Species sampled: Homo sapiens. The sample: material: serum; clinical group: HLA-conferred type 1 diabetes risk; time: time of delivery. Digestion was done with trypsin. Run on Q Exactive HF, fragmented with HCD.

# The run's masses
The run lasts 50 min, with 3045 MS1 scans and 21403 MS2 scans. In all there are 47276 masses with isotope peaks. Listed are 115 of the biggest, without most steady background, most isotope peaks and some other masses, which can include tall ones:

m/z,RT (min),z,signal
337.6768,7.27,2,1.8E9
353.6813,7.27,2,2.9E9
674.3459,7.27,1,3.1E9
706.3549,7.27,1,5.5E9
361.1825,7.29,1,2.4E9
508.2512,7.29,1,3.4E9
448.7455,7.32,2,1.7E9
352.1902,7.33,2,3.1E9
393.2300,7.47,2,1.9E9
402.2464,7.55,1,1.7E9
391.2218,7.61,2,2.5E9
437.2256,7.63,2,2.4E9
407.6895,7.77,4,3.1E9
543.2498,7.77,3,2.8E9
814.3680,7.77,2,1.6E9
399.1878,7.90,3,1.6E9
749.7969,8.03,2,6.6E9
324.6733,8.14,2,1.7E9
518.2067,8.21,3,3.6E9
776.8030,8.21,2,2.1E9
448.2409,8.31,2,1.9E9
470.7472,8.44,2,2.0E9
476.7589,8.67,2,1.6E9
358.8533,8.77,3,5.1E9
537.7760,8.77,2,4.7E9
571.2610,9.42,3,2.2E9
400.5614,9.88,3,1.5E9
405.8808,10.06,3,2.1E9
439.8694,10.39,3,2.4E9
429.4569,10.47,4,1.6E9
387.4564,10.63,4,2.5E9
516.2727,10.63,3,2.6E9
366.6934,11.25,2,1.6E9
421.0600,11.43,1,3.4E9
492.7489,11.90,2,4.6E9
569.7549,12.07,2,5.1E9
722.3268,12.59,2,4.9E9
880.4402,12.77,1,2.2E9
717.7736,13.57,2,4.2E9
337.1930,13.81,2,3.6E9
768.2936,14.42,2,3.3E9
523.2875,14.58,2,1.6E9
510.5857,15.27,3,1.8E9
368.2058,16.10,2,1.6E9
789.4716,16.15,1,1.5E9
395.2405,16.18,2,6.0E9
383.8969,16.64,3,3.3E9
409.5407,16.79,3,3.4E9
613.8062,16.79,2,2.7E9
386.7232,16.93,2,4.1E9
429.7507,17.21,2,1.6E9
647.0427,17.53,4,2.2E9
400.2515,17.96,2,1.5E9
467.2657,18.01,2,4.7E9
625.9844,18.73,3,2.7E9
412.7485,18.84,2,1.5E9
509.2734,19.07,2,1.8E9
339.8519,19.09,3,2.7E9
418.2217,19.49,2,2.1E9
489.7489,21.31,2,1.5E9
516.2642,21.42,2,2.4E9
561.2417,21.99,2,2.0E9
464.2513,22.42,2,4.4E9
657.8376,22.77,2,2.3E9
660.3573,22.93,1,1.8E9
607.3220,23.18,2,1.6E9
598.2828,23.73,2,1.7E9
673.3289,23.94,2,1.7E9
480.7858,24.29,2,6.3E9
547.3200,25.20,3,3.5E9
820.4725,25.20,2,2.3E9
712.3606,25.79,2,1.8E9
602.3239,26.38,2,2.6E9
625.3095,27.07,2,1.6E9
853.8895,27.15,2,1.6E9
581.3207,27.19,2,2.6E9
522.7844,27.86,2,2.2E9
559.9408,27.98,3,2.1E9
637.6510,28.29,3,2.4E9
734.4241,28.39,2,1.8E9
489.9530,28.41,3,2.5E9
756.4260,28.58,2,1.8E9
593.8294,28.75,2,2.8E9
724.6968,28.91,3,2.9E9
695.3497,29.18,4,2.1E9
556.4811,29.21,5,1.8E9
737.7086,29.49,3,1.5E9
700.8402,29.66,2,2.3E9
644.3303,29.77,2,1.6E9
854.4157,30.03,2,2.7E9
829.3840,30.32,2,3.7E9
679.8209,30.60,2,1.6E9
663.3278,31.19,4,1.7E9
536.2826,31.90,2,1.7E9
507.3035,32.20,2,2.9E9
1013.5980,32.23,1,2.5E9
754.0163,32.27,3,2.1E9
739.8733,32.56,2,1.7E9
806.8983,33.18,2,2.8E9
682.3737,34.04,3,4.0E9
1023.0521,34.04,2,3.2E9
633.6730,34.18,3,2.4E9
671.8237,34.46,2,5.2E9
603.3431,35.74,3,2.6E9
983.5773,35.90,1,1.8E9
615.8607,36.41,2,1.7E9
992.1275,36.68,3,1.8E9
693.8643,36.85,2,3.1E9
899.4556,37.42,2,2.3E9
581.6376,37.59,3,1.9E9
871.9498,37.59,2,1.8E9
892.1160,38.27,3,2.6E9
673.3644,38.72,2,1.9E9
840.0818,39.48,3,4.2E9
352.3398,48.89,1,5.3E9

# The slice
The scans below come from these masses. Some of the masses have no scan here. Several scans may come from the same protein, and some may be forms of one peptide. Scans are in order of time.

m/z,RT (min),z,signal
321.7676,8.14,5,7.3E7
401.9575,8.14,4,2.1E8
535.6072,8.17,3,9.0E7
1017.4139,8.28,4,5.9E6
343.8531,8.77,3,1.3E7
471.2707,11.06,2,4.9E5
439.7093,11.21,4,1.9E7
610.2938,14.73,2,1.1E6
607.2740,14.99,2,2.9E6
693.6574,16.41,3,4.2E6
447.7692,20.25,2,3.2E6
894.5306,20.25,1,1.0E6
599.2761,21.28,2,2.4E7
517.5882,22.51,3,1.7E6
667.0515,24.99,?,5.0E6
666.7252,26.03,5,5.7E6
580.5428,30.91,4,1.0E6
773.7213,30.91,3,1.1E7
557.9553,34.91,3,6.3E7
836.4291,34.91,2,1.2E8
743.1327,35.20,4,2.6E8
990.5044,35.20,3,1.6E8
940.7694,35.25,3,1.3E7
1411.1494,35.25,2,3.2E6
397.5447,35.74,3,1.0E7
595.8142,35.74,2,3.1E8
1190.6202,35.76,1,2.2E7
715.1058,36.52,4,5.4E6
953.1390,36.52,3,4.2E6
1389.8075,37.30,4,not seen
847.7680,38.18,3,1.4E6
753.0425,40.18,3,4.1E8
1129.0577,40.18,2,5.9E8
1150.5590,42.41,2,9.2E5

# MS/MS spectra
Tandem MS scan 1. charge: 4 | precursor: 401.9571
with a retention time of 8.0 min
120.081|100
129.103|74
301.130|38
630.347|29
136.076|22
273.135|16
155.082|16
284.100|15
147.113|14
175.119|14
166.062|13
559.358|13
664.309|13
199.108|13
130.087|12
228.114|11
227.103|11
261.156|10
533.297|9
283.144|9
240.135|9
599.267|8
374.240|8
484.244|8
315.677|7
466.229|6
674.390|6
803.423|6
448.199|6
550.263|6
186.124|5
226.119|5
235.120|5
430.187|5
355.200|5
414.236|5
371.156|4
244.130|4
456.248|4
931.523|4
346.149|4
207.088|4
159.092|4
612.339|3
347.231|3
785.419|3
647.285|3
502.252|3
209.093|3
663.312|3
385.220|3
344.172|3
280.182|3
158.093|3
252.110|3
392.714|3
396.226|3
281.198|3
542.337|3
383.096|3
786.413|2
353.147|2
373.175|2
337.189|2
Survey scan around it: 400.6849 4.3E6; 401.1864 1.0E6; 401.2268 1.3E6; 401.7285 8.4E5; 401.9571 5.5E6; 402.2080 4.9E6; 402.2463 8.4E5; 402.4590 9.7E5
Ranking:
* FYHPEKEDGKLNK (prob. 99%)
Labelled peaks: 120.08 immonium F, 129.10 y(1)-H2O, 130.09 y(1)-NH3, 136.08 immonium Y, 147.11 y(1), 244.13 y(2)-NH3, 261.16 y(2), 280.18 y(5) 2+, 283.14 a(2), 337.19 PEK-H2O internal, 355.20 PEK internal, 373.18 KED internal, 374.24 y(3), 414.24 DGKL internal, 430.19 b(3)-H2O, 448.20 b(3), 484.24 PEKE internal, 559.36 y(5), 599.27 PEKED internal, 674.39 y(6), 785.42 y(7)-H2O, 803.42 y(7), 931.52 y(8)

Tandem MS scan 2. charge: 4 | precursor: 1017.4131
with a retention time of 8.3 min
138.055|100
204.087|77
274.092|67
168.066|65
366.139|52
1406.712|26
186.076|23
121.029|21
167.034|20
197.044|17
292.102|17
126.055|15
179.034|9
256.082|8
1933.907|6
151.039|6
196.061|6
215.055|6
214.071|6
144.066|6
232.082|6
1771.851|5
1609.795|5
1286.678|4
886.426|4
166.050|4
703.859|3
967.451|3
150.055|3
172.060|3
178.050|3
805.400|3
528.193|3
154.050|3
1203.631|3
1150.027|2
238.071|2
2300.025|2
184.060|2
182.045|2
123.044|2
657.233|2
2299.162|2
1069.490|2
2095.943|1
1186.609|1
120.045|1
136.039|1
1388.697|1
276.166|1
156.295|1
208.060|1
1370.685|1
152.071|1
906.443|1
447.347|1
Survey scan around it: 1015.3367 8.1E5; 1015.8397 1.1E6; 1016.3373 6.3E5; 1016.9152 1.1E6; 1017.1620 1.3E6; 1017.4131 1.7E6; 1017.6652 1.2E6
Ranking: no reliable match

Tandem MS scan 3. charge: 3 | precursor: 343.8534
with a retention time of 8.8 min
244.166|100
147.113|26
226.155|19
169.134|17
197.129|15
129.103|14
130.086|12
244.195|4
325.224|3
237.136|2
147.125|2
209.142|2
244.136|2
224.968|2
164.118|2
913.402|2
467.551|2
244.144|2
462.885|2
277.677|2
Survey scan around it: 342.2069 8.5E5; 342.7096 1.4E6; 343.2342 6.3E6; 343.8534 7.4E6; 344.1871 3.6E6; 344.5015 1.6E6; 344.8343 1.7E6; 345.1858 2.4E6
Ranking:
* KPPDSYPPK picked at isotope +1 (prob. 30%)
Labelled peaks: 129.10 y(1)-H2O, 130.09 y(1)-NH3, 147.11 y(1), 226.16 b(2), 244.17 y(2)

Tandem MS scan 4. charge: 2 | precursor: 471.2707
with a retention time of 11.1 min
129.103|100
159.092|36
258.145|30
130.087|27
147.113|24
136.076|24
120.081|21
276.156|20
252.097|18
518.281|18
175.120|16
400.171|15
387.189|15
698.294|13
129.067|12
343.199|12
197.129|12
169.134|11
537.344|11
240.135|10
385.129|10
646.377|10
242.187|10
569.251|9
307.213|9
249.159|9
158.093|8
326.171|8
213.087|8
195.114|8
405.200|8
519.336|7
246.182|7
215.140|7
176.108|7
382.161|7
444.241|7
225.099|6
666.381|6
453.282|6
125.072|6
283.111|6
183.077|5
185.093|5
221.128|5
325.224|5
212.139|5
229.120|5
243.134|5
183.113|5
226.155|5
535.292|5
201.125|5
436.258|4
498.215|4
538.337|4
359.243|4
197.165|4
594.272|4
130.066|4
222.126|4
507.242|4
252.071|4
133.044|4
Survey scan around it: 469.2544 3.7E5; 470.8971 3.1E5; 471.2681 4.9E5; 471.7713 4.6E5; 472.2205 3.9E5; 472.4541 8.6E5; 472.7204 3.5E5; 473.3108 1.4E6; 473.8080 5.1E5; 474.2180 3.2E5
Ranking:
* (pyro)-EALKLEEK (prob. 70%)
Labelled peaks: 129.10 y(1)-H2O, 130.09 y(1)-NH3, 147.11 y(1), 183.08 b(2), 258.15 y(2)-H2O, 276.16 y(2), 387.19 y(3)-H2O, 405.20 y(3), 518.28 y(4), 519.34 b(5)-H2O, 537.34 b(5), 646.38 y(5), 666.38 b(6)

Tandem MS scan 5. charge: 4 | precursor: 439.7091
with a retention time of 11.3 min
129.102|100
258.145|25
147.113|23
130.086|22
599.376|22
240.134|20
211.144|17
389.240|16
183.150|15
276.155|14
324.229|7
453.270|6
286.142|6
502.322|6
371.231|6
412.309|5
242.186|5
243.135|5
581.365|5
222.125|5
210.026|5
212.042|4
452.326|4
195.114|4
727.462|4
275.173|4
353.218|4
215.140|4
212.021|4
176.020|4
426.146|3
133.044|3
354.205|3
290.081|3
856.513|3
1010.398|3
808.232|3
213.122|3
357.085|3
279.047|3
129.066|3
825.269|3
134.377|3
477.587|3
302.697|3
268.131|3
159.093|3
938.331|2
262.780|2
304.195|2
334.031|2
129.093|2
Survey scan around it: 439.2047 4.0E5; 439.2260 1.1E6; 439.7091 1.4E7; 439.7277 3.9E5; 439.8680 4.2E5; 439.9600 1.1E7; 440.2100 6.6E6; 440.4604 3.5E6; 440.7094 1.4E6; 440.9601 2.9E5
Ranking:
* SEAKEQSNDDYVLEK picked at isotope +1 (prob. 35%)
Labelled peaks: 129.10 y(1)-H2O, 130.09 y(1)-NH3, 147.11 y(1), 258.15 y(2)-H2O, 276.16 y(2), 371.23 y(3)-H2O, 389.24 y(3)

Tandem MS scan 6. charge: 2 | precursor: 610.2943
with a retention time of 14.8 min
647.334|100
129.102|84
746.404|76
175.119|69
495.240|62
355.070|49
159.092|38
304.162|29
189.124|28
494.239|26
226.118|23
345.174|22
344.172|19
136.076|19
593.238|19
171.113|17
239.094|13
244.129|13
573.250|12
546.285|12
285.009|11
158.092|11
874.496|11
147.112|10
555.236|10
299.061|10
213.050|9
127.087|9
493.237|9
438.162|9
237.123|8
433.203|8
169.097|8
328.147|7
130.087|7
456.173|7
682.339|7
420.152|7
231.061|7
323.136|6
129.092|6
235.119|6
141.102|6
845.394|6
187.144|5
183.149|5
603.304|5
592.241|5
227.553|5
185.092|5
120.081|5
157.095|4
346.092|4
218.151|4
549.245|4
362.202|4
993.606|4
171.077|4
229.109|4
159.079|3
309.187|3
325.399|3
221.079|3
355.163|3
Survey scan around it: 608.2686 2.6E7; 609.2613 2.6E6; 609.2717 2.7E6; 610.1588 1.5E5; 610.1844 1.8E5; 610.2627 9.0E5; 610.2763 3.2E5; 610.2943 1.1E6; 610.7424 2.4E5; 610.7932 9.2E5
Ranking:
* (fo)-SDDKVTLEER (prob. 75%)
* S(fo)DDKVTLEER (prob. 10%)
Labelled peaks, taking the likeliest candidate: 158.09 y(1)-NH3, 175.12 y(1), 213.05 b(2)-H2O, 231.06 b(2), 304.16 y(2), 346.09 b(3), 433.20 y(3), 456.17 b(4)-H2O, 546.29 y(4), 555.24 b(5)-H2O, 573.25 b(5), 647.33 y(5), 746.40 y(6), 874.50 y(7)

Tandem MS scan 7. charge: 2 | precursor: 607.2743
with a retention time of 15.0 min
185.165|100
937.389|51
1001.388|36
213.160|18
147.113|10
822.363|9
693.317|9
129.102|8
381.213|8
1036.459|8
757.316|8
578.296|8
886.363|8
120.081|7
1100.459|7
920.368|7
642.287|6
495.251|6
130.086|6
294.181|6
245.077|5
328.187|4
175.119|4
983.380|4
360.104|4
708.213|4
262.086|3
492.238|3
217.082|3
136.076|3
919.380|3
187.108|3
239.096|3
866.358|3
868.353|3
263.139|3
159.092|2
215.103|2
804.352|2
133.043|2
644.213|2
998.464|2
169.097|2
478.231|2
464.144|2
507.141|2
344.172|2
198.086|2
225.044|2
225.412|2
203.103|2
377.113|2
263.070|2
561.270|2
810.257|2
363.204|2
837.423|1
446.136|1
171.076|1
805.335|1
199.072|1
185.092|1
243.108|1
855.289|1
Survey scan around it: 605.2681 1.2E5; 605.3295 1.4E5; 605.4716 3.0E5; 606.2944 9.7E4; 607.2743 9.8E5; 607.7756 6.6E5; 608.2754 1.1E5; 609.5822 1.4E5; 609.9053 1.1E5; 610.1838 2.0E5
Ranking:
* LVDEDM(ox)NSFK (prob. 99%)
Labelled peaks: 120.08 immonium F, 129.10 y(1)-H2O, 130.09 y(1)-NH3, 147.11 y(1), 185.17 a(2), 187.11 VD-CO internal, 213.16 b(2), 215.10 VD internal, 217.08 DE-CO internal, 245.08 DE internal, 262.09 M(ox)N internal, 263.07 DM(ox) internal, 294.18 y(2), 328.19 b(3), 360.10 DED internal, 363.20 y(3)-H2O, 377.11 DM(ox)N internal, 381.21 y(3), 464.14 DM(ox)NS internal, 478.23 y(4)-NH3, 495.25 y(4), 507.14 DEDM(ox) internal, 578.30 y(5)-CH4SO, 642.29 y(5), 693.32 y(6)-CH4SO, 757.32 y(6), 822.36 y(7)-CH4SO, 868.35 y(7)-H2O, 886.36 y(7), 920.37 b(8), 937.39 y(8)-CH4SO, 983.38 y(8)-H2O, 1001.39 y(8), 1036.46 y(9)-CH4SO, 1100.46 y(9)

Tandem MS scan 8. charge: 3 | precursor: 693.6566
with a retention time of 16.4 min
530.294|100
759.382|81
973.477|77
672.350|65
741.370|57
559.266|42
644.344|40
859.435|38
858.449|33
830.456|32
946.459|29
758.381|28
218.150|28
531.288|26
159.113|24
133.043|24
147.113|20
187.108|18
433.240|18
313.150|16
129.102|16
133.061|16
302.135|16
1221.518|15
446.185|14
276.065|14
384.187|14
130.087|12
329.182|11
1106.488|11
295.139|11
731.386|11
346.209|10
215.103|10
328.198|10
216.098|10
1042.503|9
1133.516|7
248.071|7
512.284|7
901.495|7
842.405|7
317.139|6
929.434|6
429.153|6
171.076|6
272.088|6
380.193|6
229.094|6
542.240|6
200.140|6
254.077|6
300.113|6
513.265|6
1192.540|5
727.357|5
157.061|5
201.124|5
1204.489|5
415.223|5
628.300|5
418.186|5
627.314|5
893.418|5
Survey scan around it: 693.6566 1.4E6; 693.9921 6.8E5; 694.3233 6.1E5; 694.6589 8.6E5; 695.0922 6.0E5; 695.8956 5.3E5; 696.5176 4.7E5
Ranking:
* C(cam)REILSVDC(cam)STNNPSQAK (prob. 99%)
Labelled peaks: 129.10 y(1)-H2O, 130.09 y(1)-NH3, 133.04 a(1), 147.11 y(1), 159.11 SV-CO internal, 187.11 SV internal, 200.14 y(2)-H2O, 201.12 y(2)-NH3, 215.10 VD internal, 216.10 TN internal, 218.15 y(2), 229.09 NN internal, 248.07 C(cam)S internal, 276.07 DC(cam) internal, 295.14 PSQ-H2O internal, 300.11 b(2)-NH3, 302.14 SVD internal, 313.15 PSQ internal, 317.14 b(2), 328.20 y(3)-H2O, 329.18 y(3)-NH3, 346.21 y(3), 380.19 b(6) 2+, 384.19 PSQA internal, 418.19 a(3), 429.15 b(3)-NH3, 433.24 y(4), 446.19 b(3), 512.28 y(5)-H2O, 513.27 y(5)-NH3, 530.29 y(5), 542.24 b(4)-NH3, 559.27 b(4), 627.31 y(6)-NH3, 672.35 b(5), 731.39 a(6), 741.37 b(6)-H2O, 758.38 y(7), 759.38 b(6), 830.46 a(7), 842.41 y(8)-NH3, 858.45 b(7), 859.44 y(8), 929.43 y(9)-NH3, 946.46 y(9), 973.48 b(8), 1106.49 y(10), 1133.52 b(9), 1204.49 y(11)-NH3, 1221.52 y(11)

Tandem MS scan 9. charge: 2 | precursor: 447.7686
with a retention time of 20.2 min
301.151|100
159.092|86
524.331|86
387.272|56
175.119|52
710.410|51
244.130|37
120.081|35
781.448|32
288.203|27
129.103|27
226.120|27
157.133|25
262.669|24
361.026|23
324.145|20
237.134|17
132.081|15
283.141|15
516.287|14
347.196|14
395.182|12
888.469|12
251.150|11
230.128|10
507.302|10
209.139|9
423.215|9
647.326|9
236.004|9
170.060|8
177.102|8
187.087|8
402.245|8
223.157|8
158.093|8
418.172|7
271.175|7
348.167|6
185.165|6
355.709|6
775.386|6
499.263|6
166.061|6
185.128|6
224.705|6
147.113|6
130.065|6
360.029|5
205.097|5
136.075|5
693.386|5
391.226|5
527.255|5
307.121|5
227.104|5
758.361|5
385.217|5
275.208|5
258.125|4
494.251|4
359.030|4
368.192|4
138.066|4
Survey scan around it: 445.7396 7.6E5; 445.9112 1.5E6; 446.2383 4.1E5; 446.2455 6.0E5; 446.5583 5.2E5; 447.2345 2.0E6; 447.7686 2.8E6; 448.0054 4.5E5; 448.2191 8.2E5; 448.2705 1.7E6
Ranking:
* IAWHVIR (prob. 99%)
Labelled peaks: 157.13 a(2), 158.09 y(1)-NH3, 159.09 immonium W, 175.12 y(1), 185.13 b(2), 209.14 HV-CO internal, 230.13 AW-CO internal, 237.13 HV internal, 258.13 AW internal, 262.67 y(4) 2+, 271.18 y(2)-NH3, 288.20 y(2), 324.15 WH internal, 347.20 y(5)-NH3 2+, 355.71 y(5) 2+, 387.27 y(3), 391.23 y(6) 2+, 395.18 AWH internal, 423.22 WHV internal, 494.25 AWHV internal, 507.30 y(4)-NH3, 524.33 y(4), 693.39 y(5)-NH3, 710.41 y(5), 781.45 y(6)

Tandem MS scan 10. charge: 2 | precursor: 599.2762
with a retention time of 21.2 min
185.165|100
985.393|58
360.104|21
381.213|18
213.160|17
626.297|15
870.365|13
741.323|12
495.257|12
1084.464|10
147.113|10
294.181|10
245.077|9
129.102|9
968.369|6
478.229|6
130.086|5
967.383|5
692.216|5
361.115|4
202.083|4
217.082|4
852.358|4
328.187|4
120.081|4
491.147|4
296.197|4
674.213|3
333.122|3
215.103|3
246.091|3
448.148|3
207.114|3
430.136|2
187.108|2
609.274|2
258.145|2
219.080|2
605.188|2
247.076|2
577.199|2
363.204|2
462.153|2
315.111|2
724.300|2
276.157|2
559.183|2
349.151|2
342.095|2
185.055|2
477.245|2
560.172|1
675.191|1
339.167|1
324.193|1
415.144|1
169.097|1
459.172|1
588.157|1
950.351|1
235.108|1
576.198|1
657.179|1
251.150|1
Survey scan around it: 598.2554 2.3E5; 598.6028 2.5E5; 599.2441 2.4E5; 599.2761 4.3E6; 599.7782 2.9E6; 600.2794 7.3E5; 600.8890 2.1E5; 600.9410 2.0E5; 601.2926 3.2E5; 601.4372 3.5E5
Compared with scan 7, the neutral mass is about 16.00 Da lighter. Shared peaks include that scan's b(2), b(3), y(1), y(2), y(3) and y(4). Shifted by that mass: that scan's y(5) to 626.30, y(6) to 741.32, y(7) to 870.37, y(8) to 985.39, y(9) to 1084.46.
Ranking:
* LVDEDMNSFK (prob. 99%)
Labelled peaks: 120.08 immonium F, 129.10 y(1)-H2O, 130.09 y(1)-NH3, 147.11 y(1), 185.17 a(2), 187.11 VD-CO internal, 202.08 NS internal, 207.11 SF-CO internal, 213.16 b(2), 215.10 VD internal, 217.08 DE-CO internal, 219.08 DM-CO internal, 235.11 SF internal, 245.08 DE internal, 246.09 MN internal, 247.08 DM internal, 294.18 y(2), 315.11 MNS-H2O internal, 328.19 b(3), 333.12 MNS internal, 342.10 DED-H2O internal, 349.15 NSF internal, 360.10 DED internal, 361.12 DMN internal, 363.20 y(3)-H2O, 381.21 y(3), 448.15 DMNS internal, 459.17 VDED internal, 477.25 y(4)-H2O, 478.23 y(4)-NH3, 491.15 DEDM internal, 495.26 y(4), 609.27 y(5)-NH3, 626.30 y(5), 724.30 y(6)-NH3, 741.32 y(6), 852.36 y(7)-H2O, 870.37 y(7), 967.38 y(8)-H2O, 968.37 y(8)-NH3, 985.39 y(8), 1084.46 y(9)

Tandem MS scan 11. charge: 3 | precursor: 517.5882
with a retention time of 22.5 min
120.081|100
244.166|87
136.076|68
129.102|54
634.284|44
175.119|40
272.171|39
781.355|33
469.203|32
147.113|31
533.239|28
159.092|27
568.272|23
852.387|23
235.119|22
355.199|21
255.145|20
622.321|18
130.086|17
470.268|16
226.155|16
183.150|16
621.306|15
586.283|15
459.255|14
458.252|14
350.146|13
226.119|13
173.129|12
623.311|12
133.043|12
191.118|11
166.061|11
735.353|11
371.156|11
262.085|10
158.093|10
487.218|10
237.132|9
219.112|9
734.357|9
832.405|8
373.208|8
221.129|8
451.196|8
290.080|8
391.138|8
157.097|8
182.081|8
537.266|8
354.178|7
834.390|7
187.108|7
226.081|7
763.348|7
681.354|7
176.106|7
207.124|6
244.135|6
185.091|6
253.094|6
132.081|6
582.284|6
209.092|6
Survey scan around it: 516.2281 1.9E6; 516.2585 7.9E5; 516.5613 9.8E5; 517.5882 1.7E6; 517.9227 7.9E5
Ranking:
* ENKDVLAFTC(cam)EPK (prob. 99%)
Labelled peaks: 120.08 immonium F, 129.10 y(1)-H2O, 130.09 y(1)-NH3, 133.04 immonium C(cam), 147.11 y(1), 187.11 y(3) 2+, 191.12 AF-CO internal, 219.11 AF internal, 226.08 b(2)-H2O, 226.16 y(2)-H2O, 244.17 y(2), 262.09 TC(cam) internal, 290.08 C(cam)E internal, 354.18 b(3)-H2O, 355.20 y(3)-H2O, 373.21 y(3), 469.20 b(4)-H2O, 487.22 b(4), 533.24 y(4), 568.27 b(5)-H2O, 586.28 b(5), 634.28 y(5), 681.35 b(6)-H2O, 763.35 y(6)-H2O, 781.36 y(6), 852.39 y(7)

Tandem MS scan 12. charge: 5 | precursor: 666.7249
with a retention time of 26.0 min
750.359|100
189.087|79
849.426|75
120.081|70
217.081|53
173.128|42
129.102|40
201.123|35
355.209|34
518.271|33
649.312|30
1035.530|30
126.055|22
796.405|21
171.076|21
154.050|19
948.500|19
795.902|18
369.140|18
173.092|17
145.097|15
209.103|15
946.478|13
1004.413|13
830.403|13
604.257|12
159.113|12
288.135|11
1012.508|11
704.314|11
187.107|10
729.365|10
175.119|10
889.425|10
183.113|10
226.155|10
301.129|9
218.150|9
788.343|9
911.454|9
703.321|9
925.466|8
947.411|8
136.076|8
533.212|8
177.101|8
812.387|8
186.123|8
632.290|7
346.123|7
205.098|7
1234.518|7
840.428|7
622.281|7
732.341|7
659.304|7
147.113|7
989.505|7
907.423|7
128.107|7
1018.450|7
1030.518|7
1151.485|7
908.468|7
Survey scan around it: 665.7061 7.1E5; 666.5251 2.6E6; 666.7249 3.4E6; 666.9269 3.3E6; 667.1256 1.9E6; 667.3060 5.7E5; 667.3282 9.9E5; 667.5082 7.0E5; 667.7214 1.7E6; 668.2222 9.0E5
Ranking:
* SEETKENEGFTVTAEGKGQGTLSVVTMYHAK picked at isotope +1 (prob. 90%)
Labelled peaks: 120.08 immonium F, 129.10 y(1)-H2O, 136.08 immonium Y, 145.10 TA-CO internal, 147.11 y(1), 159.11 SV-CO internal, 173.09 TA internal, 177.10 GF-CO internal, 186.12 GK internal, 187.11 SV internal, 189.09 a(2), 201.12 y(2)-NH3, 205.10 GF internal, 209.10 HA internal, 217.08 b(2), 218.15 y(2), 288.14 b(5) 2+, 301.13 YH internal, 346.12 b(3), 355.21 y(3), 518.27 y(4), 632.29 b(18) 3+, 649.31 y(5), 704.31 b(6), 732.34 y(6)-H2O, 750.36 y(6), 849.43 y(7), 948.50 y(8), 989.51 y(19) 2+, 1004.41 b(9), 1030.52 y(20)-NH3 2+, 1035.53 y(9), 1151.49 b(10), 1234.52 b(11)-H2O

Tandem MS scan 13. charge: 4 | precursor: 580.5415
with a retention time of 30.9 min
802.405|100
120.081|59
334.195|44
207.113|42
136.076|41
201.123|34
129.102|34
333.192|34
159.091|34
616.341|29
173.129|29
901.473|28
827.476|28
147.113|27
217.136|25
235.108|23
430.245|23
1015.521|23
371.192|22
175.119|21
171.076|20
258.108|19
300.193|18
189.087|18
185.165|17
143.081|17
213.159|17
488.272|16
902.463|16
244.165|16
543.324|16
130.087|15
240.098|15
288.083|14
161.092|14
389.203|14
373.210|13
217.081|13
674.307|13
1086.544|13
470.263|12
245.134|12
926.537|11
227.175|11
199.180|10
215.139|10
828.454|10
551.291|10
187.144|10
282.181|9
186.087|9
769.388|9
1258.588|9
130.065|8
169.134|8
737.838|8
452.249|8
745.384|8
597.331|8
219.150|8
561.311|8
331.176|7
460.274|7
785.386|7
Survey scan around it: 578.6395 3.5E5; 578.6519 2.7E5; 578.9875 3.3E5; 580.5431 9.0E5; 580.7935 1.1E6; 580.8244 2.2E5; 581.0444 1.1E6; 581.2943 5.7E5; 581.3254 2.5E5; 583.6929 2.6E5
Ranking:
* STSIVIMLTDGDANVGESRPEK (prob. 99%)
Labelled peaks: 129.10 y(1)-H2O, 130.09 y(1)-NH3, 147.11 y(1), 161.09 a(2), 171.08 b(2)-H2O, 189.09 b(2), 258.11 b(3)-H2O, 282.18 SIV-H2O internal, 288.08 DGD internal, 300.19 SIV internal, 371.19 b(4)-H2O, 373.21 y(3), 389.20 b(4), 460.27 a(5), 470.26 b(5)-H2O, 488.27 b(5), 616.34 y(5), 737.84 y(14) 2+, 745.38 y(6), 785.39 y(7)-NH3, 802.41 y(7), 827.48 b(8)-H2O, 901.47 y(8), 1015.52 y(9), 1086.54 y(10)

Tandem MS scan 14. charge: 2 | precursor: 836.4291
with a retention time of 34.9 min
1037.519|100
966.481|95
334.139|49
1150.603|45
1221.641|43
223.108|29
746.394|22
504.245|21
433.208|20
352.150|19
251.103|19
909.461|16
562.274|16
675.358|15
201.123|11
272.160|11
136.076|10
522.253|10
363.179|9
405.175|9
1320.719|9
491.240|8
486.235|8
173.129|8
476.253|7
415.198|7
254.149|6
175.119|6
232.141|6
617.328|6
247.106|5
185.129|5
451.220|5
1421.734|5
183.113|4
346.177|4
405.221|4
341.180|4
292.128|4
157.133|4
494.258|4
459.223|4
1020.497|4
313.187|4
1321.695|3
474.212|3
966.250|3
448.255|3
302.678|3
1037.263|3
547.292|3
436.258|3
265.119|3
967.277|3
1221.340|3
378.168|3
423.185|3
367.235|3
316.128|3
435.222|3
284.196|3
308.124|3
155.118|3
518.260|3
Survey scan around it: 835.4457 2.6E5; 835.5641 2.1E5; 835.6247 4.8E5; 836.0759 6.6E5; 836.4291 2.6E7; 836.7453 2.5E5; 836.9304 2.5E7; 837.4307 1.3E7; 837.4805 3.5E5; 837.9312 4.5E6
Ranking:
* SYTVAIAGYALAQMGR (prob. 99%)
Labelled peaks: 136.08 immonium Y, 157.13 AI-CO internal, 173.13 TV-CO internal, 175.12 y(1), 183.11 TV-H2O internal, 185.13 AI internal, 201.12 TV internal, 223.11 a(2), 232.14 y(2), 247.11 YT-H2O internal, 251.10 b(2), 254.15 TVA-H2O internal, 265.12 YT internal, 272.16 TVA internal, 284.20 VAI internal, 292.13 AGY internal, 313.19 LAQ internal, 334.14 b(3)-H2O, 352.15 b(3), 363.18 y(3), 433.21 b(4)-H2O, 435.22 YTVA internal, 451.22 b(4), 474.21 y(4)-NH3, 491.24 y(4), 494.26 a(5), 504.25 b(5)-H2O, 522.25 b(5), 562.27 y(5), 617.33 b(6)-H2O, 675.36 y(6), 746.39 y(7), 909.46 y(8), 966.48 y(9), 1020.50 y(10)-NH3, 1037.52 y(10), 1150.60 y(11), 1221.64 y(12), 1320.72 y(13)

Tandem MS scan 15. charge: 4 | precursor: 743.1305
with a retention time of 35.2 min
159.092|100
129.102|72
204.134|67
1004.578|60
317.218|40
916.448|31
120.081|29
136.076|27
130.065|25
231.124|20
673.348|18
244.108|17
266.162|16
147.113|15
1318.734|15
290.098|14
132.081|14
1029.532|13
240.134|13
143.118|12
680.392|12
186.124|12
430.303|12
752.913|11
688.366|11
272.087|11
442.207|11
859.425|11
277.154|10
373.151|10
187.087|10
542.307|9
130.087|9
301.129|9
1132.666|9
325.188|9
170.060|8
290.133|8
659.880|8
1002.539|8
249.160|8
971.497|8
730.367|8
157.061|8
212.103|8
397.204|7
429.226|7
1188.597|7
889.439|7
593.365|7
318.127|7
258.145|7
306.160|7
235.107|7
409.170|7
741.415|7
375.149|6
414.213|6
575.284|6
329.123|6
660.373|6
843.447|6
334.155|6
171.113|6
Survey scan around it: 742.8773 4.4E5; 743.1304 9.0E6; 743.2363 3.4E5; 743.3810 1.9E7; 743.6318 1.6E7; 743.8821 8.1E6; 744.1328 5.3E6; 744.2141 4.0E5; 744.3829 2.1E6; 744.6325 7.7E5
Ranking:
* KHYLMWGLSSDFWGEKPNLSYIIGK (prob. 99%)
Labelled peaks: 120.08 immonium F, 129.10 y(1)-H2O, 130.09 y(1)-NH3, 136.08 immonium Y, 143.12 GL-CO internal, 147.11 y(1), 159.09 immonium W, 171.11 GL internal, 186.12 y(2)-H2O, 204.13 y(2), 212.10 PN internal, 240.13 EK-H2O internal, 244.11 WG internal, 249.16 YL-CO internal, 258.15 EK internal, 266.16 b(2), 272.09 SSD-H2O internal, 277.15 YL internal, 290.10 SSD internal, 290.13 MW-CO internal, 301.13 HY internal, 306.16 FW-CO internal, 317.22 y(3), 318.13 MW internal, 325.19 PNL internal, 334.16 FW internal, 373.15 WGE internal, 375.15 MWG internal, 414.21 HYL internal, 429.23 b(3), 430.30 y(4), 542.31 b(4), 575.28 PNLSY internal, 593.37 y(5), 659.88 y(12) 2+, 673.35 b(5), 680.39 y(6), 688.37 PNLSYI internal, 752.91 y(13) 2+, 859.43 b(6), 916.45 b(7), 1004.58 y(9), 1029.53 b(8), 1132.67 y(10), 1318.73 y(12)

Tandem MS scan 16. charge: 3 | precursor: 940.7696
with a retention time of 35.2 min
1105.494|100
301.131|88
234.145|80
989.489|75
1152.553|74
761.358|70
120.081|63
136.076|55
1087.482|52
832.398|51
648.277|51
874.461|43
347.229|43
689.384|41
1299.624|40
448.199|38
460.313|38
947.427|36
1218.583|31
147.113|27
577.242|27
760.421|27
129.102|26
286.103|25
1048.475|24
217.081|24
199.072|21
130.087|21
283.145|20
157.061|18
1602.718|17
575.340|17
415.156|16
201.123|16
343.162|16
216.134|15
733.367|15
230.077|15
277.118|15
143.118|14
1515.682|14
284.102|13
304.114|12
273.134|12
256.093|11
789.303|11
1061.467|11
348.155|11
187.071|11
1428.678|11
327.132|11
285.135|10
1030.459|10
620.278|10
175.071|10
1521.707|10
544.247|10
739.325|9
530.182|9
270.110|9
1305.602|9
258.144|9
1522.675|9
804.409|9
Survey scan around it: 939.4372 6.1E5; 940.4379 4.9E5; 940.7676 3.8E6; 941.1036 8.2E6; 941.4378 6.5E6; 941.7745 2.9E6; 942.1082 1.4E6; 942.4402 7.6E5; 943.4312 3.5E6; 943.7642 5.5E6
Ranking:
* YHFEALADTGISSEFYDNANDLLSK (prob. 99%)
Labelled peaks: 120.08 immonium F, 129.10 y(1)-H2O, 130.09 y(1)-NH3, 136.08 immonium Y, 147.11 y(1), 157.06 SS-H2O internal, 175.07 SS internal, 187.07 AD internal, 199.07 DT-H2O internal, 201.12 IS internal, 216.13 y(2)-H2O, 217.08 DT internal, 230.08 DN internal, 234.15 y(2), 258.14 GIS internal, 273.13 a(2), 277.12 FE internal, 285.14 HF internal, 286.10 SSE-H2O internal, 301.13 b(2), 304.11 SSE internal, 343.16 NDL internal, 347.23 y(3), 348.16 FEA internal, 415.16 DNAN internal, 448.20 b(3), 460.31 y(4), 544.25 b(10)-H2O 2+, 575.34 y(5), 577.24 b(4), 620.28 a(5), 648.28 b(5), 689.38 y(6), 733.37 a(6), 760.42 y(7), 761.36 b(6), 804.41 a(7), 832.40 b(7), 874.46 y(8), 947.43 b(8), 989.49 y(9), 1048.48 b(9), 1087.48 b(10)-H2O, 1105.49 b(10), 1152.55 y(10), 1218.58 b(11), 1299.62 y(11), 1305.60 b(12), 1428.68 y(12), 1515.68 y(13), 1602.72 y(14)

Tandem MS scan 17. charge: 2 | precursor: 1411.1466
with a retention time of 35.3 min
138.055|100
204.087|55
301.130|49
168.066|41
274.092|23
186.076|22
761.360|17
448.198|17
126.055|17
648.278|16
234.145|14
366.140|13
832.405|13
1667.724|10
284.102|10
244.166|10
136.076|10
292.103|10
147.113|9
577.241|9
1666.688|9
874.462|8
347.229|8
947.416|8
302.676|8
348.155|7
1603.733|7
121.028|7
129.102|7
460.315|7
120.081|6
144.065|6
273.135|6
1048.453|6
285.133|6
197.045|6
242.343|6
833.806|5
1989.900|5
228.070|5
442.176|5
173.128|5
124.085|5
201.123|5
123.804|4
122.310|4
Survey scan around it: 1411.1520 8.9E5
Ranking:
* YHFEALADTGISSEFYDN(deam)ANDLLSK (prob. 40%)
* YHFEALADTGISSEFYDNAN(deam)DLLSK (prob. 40%)
* YHFEALADTGISSEFYDNANDLLSK picked at isotope +1 (prob. 10%)
Labelled peaks, taking the likeliest candidate: 120.08 immonium F, 129.10 y(1)-H2O, 136.08 immonium Y, 147.11 y(1), 234.15 y(2), 273.14 a(2), 301.13 b(2), 347.23 y(3), 348.16 FEA internal, 448.20 b(3), 460.32 y(4), 577.24 b(4), 648.28 b(5), 761.36 b(6), 832.41 b(7), 947.42 b(8), 1603.73 y(14), 1989.90 y(18)

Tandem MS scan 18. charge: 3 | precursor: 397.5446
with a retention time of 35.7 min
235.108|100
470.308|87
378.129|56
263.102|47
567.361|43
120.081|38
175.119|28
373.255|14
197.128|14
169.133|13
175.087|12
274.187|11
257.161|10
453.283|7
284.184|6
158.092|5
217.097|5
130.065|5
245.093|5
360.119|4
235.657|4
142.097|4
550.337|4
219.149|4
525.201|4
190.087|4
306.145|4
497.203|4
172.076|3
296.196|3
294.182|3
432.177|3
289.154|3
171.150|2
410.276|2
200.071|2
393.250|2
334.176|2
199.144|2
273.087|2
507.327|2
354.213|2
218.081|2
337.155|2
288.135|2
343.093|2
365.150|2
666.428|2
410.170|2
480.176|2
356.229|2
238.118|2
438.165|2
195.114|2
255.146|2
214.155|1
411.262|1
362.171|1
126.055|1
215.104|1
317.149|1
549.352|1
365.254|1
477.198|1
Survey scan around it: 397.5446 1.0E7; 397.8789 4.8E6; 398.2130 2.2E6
Ranking:
* DFDFVPPVVR (prob. 99%)
Labelled peaks: 120.08 immonium F, 158.09 y(1)-NH3, 169.13 VP-CO internal, 171.15 VV-CO internal, 175.12 y(1), 195.11 PP internal, 197.13 VP internal, 199.14 VV internal, 235.11 a(2), 235.66 y(4) 2+, 245.09 b(2)-H2O, 257.16 y(2)-NH3, 263.10 b(2), 274.19 y(2), 284.18 y(5) 2+, 294.18 VPP internal, 296.20 PVV internal, 356.23 y(3)-NH3, 360.12 b(3)-H2O, 362.17 DFV internal, 373.26 y(3), 378.13 b(3), 393.25 VPPV internal, 410.17 FDF internal, 453.28 y(4)-NH3, 470.31 y(4), 497.20 a(4), 525.20 b(4), 550.34 y(5)-NH3, 567.36 y(5), 666.43 y(6)

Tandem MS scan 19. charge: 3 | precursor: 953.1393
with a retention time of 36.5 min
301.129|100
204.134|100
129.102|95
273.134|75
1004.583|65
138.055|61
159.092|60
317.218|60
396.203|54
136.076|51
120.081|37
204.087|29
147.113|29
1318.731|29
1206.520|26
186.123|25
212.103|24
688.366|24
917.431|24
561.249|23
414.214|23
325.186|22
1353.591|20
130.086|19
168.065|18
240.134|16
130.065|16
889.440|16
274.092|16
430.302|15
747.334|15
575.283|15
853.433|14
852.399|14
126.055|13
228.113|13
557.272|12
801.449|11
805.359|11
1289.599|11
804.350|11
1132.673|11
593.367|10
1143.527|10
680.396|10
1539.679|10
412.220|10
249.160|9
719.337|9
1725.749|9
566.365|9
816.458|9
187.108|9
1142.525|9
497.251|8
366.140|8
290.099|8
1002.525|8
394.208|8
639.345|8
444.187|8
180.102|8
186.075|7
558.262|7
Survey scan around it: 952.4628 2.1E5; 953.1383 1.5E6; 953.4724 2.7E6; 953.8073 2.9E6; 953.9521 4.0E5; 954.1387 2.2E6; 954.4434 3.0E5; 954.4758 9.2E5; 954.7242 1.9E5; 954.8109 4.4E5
Against scan 15, the neutral mass is about 112.10 Da lighter. Recurring here: that scan's y(2), y(3), y(4), y(5), y(6), y(9), y(10) and y(12). Moved by the same mass: that scan's b(5) to 561.25 (b(4) here), b(6) to 747.33 (b(5) here), b(7) to 804.35 (b(6) here), b(8) to 917.43 (b(7) here).
Ranking:
* HYLM(ox)WGLSSDFWGEKPNLSYIIGK (prob. 99%)
Labelled peaks: 120.08 immonium F, 129.10 y(1)-H2O, 130.09 y(1)-NH3, 136.08 immonium Y, 147.11 y(1), 159.09 immonium W, 186.12 y(2)-H2O, 187.11 y(2)-NH3, 204.13 y(2), 212.10 PN internal, 273.13 a(2), 290.10 SSD internal, 301.13 b(2), 317.22 y(3), 325.19 PNL internal, 396.20 b(3)-H2O, 412.22 GEKP internal, 414.21 b(3), 430.30 y(4), 497.25 b(4)-CH4SO, 561.25 b(4), 575.28 PNLSY internal, 593.37 y(5), 680.40 y(6), 688.37 PNLSYI internal, 719.34 a(5), 747.33 b(5), 804.35 b(6), 805.36 b(6) M+1, 853.43 b(7)-CH4SO, 889.44 a(7), 917.43 b(7), 1004.58 y(9), 1132.67 y(10), 1142.53 b(10)-CH4SO, 1143.53 b(10)-CH4SO M+1, 1206.52 b(10), 1289.60 b(11)-CH4SO, 1318.73 y(12), 1353.59 b(11), 1539.68 b(12), 1725.75 b(14)

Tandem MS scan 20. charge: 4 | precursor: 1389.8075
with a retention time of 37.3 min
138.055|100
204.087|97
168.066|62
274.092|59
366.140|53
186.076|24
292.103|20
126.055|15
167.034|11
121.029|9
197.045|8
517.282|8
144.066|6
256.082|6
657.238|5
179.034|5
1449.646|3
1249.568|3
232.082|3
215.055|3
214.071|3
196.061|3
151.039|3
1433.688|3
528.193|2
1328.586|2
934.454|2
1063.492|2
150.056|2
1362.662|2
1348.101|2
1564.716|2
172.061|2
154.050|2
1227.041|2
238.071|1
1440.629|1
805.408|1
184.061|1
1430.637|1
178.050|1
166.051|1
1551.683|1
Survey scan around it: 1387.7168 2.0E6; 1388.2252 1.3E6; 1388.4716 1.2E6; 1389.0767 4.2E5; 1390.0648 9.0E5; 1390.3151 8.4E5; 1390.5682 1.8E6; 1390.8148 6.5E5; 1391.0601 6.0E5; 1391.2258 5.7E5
Ranking:
* ELPGVC(cam)N(HexNAc5Hex6NeuAc3)ETMMALWEEC(cam)KPC(cam)LK (prob. 90%)
Labelled peaks: 138.06 HexNAc fragment oxonium, 144.07 HexNAc fragment oxonium, 168.07 HexNAc-2H2O oxonium, 186.08 HexNAc-H2O oxonium, 204.09 HexNAc oxonium, 274.09 NeuAc-H2O oxonium, 292.10 NeuAc oxonium, 366.14 HexHexNAc oxonium, 517.28 y(4), 528.19 Hex2HexNAc oxonium, 657.24 HexHexNAcNeuAc oxonium, 805.41 y(6), 934.45 y(7), 1063.49 y(8), 1227.04 y(20) 2+, 1249.57 y(9), 1348.10 Y0 2+, 1362.66 y(10), 1433.69 y(11), 1449.65 Y1 2+, 1564.72 y(12)

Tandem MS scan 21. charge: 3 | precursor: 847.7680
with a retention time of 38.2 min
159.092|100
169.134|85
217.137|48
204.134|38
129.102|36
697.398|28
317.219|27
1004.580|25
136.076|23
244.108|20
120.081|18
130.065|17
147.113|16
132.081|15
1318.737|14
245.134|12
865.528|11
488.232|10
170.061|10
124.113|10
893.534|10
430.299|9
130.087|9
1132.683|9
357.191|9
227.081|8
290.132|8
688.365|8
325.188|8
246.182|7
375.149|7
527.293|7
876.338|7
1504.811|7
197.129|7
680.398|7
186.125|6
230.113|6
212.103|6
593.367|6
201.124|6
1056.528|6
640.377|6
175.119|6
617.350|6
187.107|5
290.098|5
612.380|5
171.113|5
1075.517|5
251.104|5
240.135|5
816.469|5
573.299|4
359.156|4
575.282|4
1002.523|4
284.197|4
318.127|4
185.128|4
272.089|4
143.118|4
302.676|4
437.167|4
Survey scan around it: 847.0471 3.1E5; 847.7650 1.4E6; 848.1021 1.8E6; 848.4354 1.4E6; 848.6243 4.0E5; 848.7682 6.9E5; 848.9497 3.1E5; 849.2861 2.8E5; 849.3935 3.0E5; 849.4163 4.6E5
Relative to scan 15, this peptide measures about 428.21 Da lighter. The peaks in common include scan 15's y(2), y(3), y(4), y(5), y(6), y(9), y(10) and y(12). Moved by the same mass: scan 15's b(5) to 245.13 (b(2) here), b(7) to 488.23 (b(4) here).
Ranking:
* LMWGLSSDFWGEKPNLSYIIGK (prob. 99%)
Labelled peaks: 120.08 immonium F, 129.10 y(1)-H2O, 130.09 y(1)-NH3, 136.08 immonium Y, 143.12 GL-CO internal, 147.11 y(1), 159.09 immonium W, 171.11 GL internal, 186.13 y(2)-H2O, 187.11 y(2)-NH3, 201.12 LS internal, 204.13 y(2), 212.10 PN internal, 217.14 a(2), 244.11 WG internal, 245.13 b(2), 251.10 SY internal, 272.09 SSD-H2O internal, 284.20 IIG internal, 290.10 SSD internal, 290.13 MW-CO internal, 317.22 y(3), 318.13 MW internal, 325.19 PNL internal, 357.19 WGL internal, 375.15 MWG internal, 430.30 y(4), 437.17 SSDF internal, 488.23 b(4), 575.28 PNLSY internal, 593.37 y(5), 680.40 y(6), 688.37 PNLSYI internal, 1004.58 y(9), 1132.68 y(10), 1318.74 y(12), 1504.81 y(13)

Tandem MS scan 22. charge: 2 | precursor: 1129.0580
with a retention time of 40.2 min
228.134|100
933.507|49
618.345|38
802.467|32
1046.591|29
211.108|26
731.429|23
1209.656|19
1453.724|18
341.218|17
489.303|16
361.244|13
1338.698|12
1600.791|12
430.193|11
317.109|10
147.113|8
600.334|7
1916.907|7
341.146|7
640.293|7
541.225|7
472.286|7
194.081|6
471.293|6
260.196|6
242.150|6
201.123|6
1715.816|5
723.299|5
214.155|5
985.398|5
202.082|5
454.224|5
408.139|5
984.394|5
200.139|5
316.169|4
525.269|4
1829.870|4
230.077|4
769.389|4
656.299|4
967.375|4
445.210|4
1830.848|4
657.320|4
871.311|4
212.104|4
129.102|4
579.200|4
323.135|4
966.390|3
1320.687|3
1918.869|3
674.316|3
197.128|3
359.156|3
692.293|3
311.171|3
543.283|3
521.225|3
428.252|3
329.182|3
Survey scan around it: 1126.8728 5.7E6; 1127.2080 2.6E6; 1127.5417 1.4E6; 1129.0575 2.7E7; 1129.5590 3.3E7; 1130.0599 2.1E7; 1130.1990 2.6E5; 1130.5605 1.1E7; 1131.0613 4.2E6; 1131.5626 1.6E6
Ranking:
* VQLSNDFDEYIMAIEQTIK (prob. 99%)
Labelled peaks: 129.10 y(1)-H2O, 147.11 y(1), 200.14 a(2), 201.12 LS internal, 202.08 SN internal, 211.11 b(2)-NH3, 214.16 QL-CO internal, 228.13 b(2), 230.08 ND internal, 242.15 QL internal, 260.20 y(2), 311.17 QLS-H2O internal, 316.17 IMA internal, 317.11 SND internal, 329.18 QLS internal, 341.15 EQT-H2O internal, 341.22 b(3), 359.16 EQT internal, 361.24 y(3), 408.14 DEY internal, 428.25 b(4), 430.19 LSND internal, 445.21 MAIE internal, 471.29 y(4)-H2O, 489.30 y(4), 521.23 DEYI internal, 525.27 b(5)-NH3, 600.33 y(5)-H2O, 618.35 y(5), 640.29 b(6)-NH3, 657.32 b(6), 731.43 y(6), 802.47 y(7), 933.51 y(8), 1046.59 y(9), 1209.66 y(10), 1320.69 y(11)-H2O, 1338.70 y(11), 1453.72 y(12), 1600.79 y(13), 1715.82 y(14), 1829.87 y(15), 1916.91 y(16)

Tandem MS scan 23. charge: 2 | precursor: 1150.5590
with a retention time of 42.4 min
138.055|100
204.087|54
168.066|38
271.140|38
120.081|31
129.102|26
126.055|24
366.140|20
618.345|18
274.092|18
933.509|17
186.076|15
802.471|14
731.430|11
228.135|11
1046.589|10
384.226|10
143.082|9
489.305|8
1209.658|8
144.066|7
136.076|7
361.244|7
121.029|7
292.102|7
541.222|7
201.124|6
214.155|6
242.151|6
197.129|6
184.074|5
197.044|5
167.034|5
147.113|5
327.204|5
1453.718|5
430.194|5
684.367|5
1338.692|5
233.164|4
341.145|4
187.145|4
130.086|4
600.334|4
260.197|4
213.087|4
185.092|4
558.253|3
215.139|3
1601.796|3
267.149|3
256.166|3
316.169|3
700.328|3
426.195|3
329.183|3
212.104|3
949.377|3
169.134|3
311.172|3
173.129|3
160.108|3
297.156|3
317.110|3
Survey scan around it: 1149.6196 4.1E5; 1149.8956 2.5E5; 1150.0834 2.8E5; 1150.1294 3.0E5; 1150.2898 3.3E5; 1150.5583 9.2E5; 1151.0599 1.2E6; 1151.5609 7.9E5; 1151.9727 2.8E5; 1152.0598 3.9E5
Relative to scan 22, the neutral mass is about 43.00 Da heavier. The peaks in common include that scan's y(5), y(6), y(7), y(8), y(9), y(10), y(11) and y(12). Shifted by that mass: scan 22's b(2) to 271.14, b(3) to 384.23, b(6) to 700.33.
Ranking:
* (carb)-VQLSNDFDEYIMAIEQTIK (prob. 90%)
Labelled peaks: 120.08 immonium F, 129.10 y(1)-H2O, 130.09 y(1)-NH3, 136.08 immonium Y, 143.08 b(1), 147.11 y(1), 260.20 y(2), 271.14 b(2), 311.17 QLS-H2O internal, 316.17 IMA internal, 317.11 SND internal, 329.18 QLS internal, 361.24 y(3), 384.23 b(3), 430.19 LSND internal, 489.31 y(4), 600.33 y(5)-H2O, 618.35 y(5), 700.33 b(6), 731.43 y(6), 802.47 y(7), 933.51 y(8), 1046.59 y(9), 1209.66 y(10), 1338.69 y(11), 1453.72 y(12)

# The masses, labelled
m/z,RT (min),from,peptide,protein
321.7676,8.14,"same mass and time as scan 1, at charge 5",FYHPEKEDGKLNK,C3
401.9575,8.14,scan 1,FYHPEKEDGKLNK,C3
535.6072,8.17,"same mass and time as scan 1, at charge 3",FYHPEKEDGKLNK,C3
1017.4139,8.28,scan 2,unlabelled,-
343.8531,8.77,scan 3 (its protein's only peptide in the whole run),KPPDSYPPK picked at isotope +1 (only a guess),"ADAM12, if the peptide is right (rests on one peptide)"
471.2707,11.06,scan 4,(pyro)-EALKLEEK (uncertain),"C3, if the peptide is right"
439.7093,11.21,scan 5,SEAKEQSNDDYVLEK picked at isotope +1 (only a guess),-
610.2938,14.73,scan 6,(fo)-SDDKVTLEER (site uncertain),C3
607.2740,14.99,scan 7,LVDEDM(ox)NSFK,ITIH3
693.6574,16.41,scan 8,C(cam)REILSVDC(cam)STNNPSQAK,CLU
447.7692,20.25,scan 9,IAWHVIR,CPB2
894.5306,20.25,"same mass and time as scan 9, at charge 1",IAWHVIR,CPB2
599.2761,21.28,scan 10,LVDEDMNSFK,ITIH3
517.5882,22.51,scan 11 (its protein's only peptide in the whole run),ENKDVLAFTC(cam)EPK,PSG3 (or a close relative) (rests on one peptide)
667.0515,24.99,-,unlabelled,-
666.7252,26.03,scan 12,SEETKENEGFTVTAEGKGQGTLSVVTMYHAK picked at isotope +1,C3
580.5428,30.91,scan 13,STSIVIMLTDGDANVGESRPEK,ITIH3
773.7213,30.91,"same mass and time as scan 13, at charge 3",STSIVIMLTDGDANVGESRPEK,ITIH3
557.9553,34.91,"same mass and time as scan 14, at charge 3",SYTVAIAGYALAQMGR,C3
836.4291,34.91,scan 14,SYTVAIAGYALAQMGR,C3
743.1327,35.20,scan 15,KHYLMWGLSSDFWGEKPNLSYIIGK,C3
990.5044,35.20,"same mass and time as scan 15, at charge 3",KHYLMWGLSSDFWGEKPNLSYIIGK,C3
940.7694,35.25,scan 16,YHFEALADTGISSEFYDNANDLLSK,C8A
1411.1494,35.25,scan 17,YHFEALADTGISSEFYDN(deam)ANDLLSK (uncertain),C8A
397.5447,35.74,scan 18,DFDFVPPVVR,C3
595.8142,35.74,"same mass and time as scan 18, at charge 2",DFDFVPPVVR,C3
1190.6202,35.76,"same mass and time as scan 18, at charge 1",DFDFVPPVVR,C3
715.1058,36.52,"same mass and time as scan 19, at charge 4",HYLM(ox)WGLSSDFWGEKPNLSYIIGK,C3
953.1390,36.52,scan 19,HYLM(ox)WGLSSDFWGEKPNLSYIIGK,C3
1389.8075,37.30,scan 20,ELPGVC(cam)N(HexNAc5Hex6NeuAc3)ETMMALWEEC(cam)KPC(cam)LK,CLU
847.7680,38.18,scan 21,LMWGLSSDFWGEKPNLSYIIGK,C3
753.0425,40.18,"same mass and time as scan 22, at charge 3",VQLSNDFDEYIMAIEQTIK,C3
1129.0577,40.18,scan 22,VQLSNDFDEYIMAIEQTIK,C3
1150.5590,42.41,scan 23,(carb)-VQLSNDFDEYIMAIEQTIK,C3

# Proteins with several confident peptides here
- Scans 1, 6, 12, 14, 15, 18, 19, 21, 22 and 23: 9 peptides of Complement C3 (C3, P01024). These scans cover residues 1186-1201, 1245-1254, 1321-1351, 1492-1504, 1523-1532, 1552-1570 and 1600-1624 of its 1663 residues. Scan 4 may belong here too.
- Scans 7, 10 and 13: 2 peptides of Inter-alpha-trypsin inhibitor heavy chain H3 (ITIH3, Q06033). These scans cover residues 386-407 and 507-516 of its 890 residues.
- Scans 8 and 20: 2 peptides of Clusterin (CLU, P10909). These scans cover residues 97-118 and 305-322 of its 449 residues.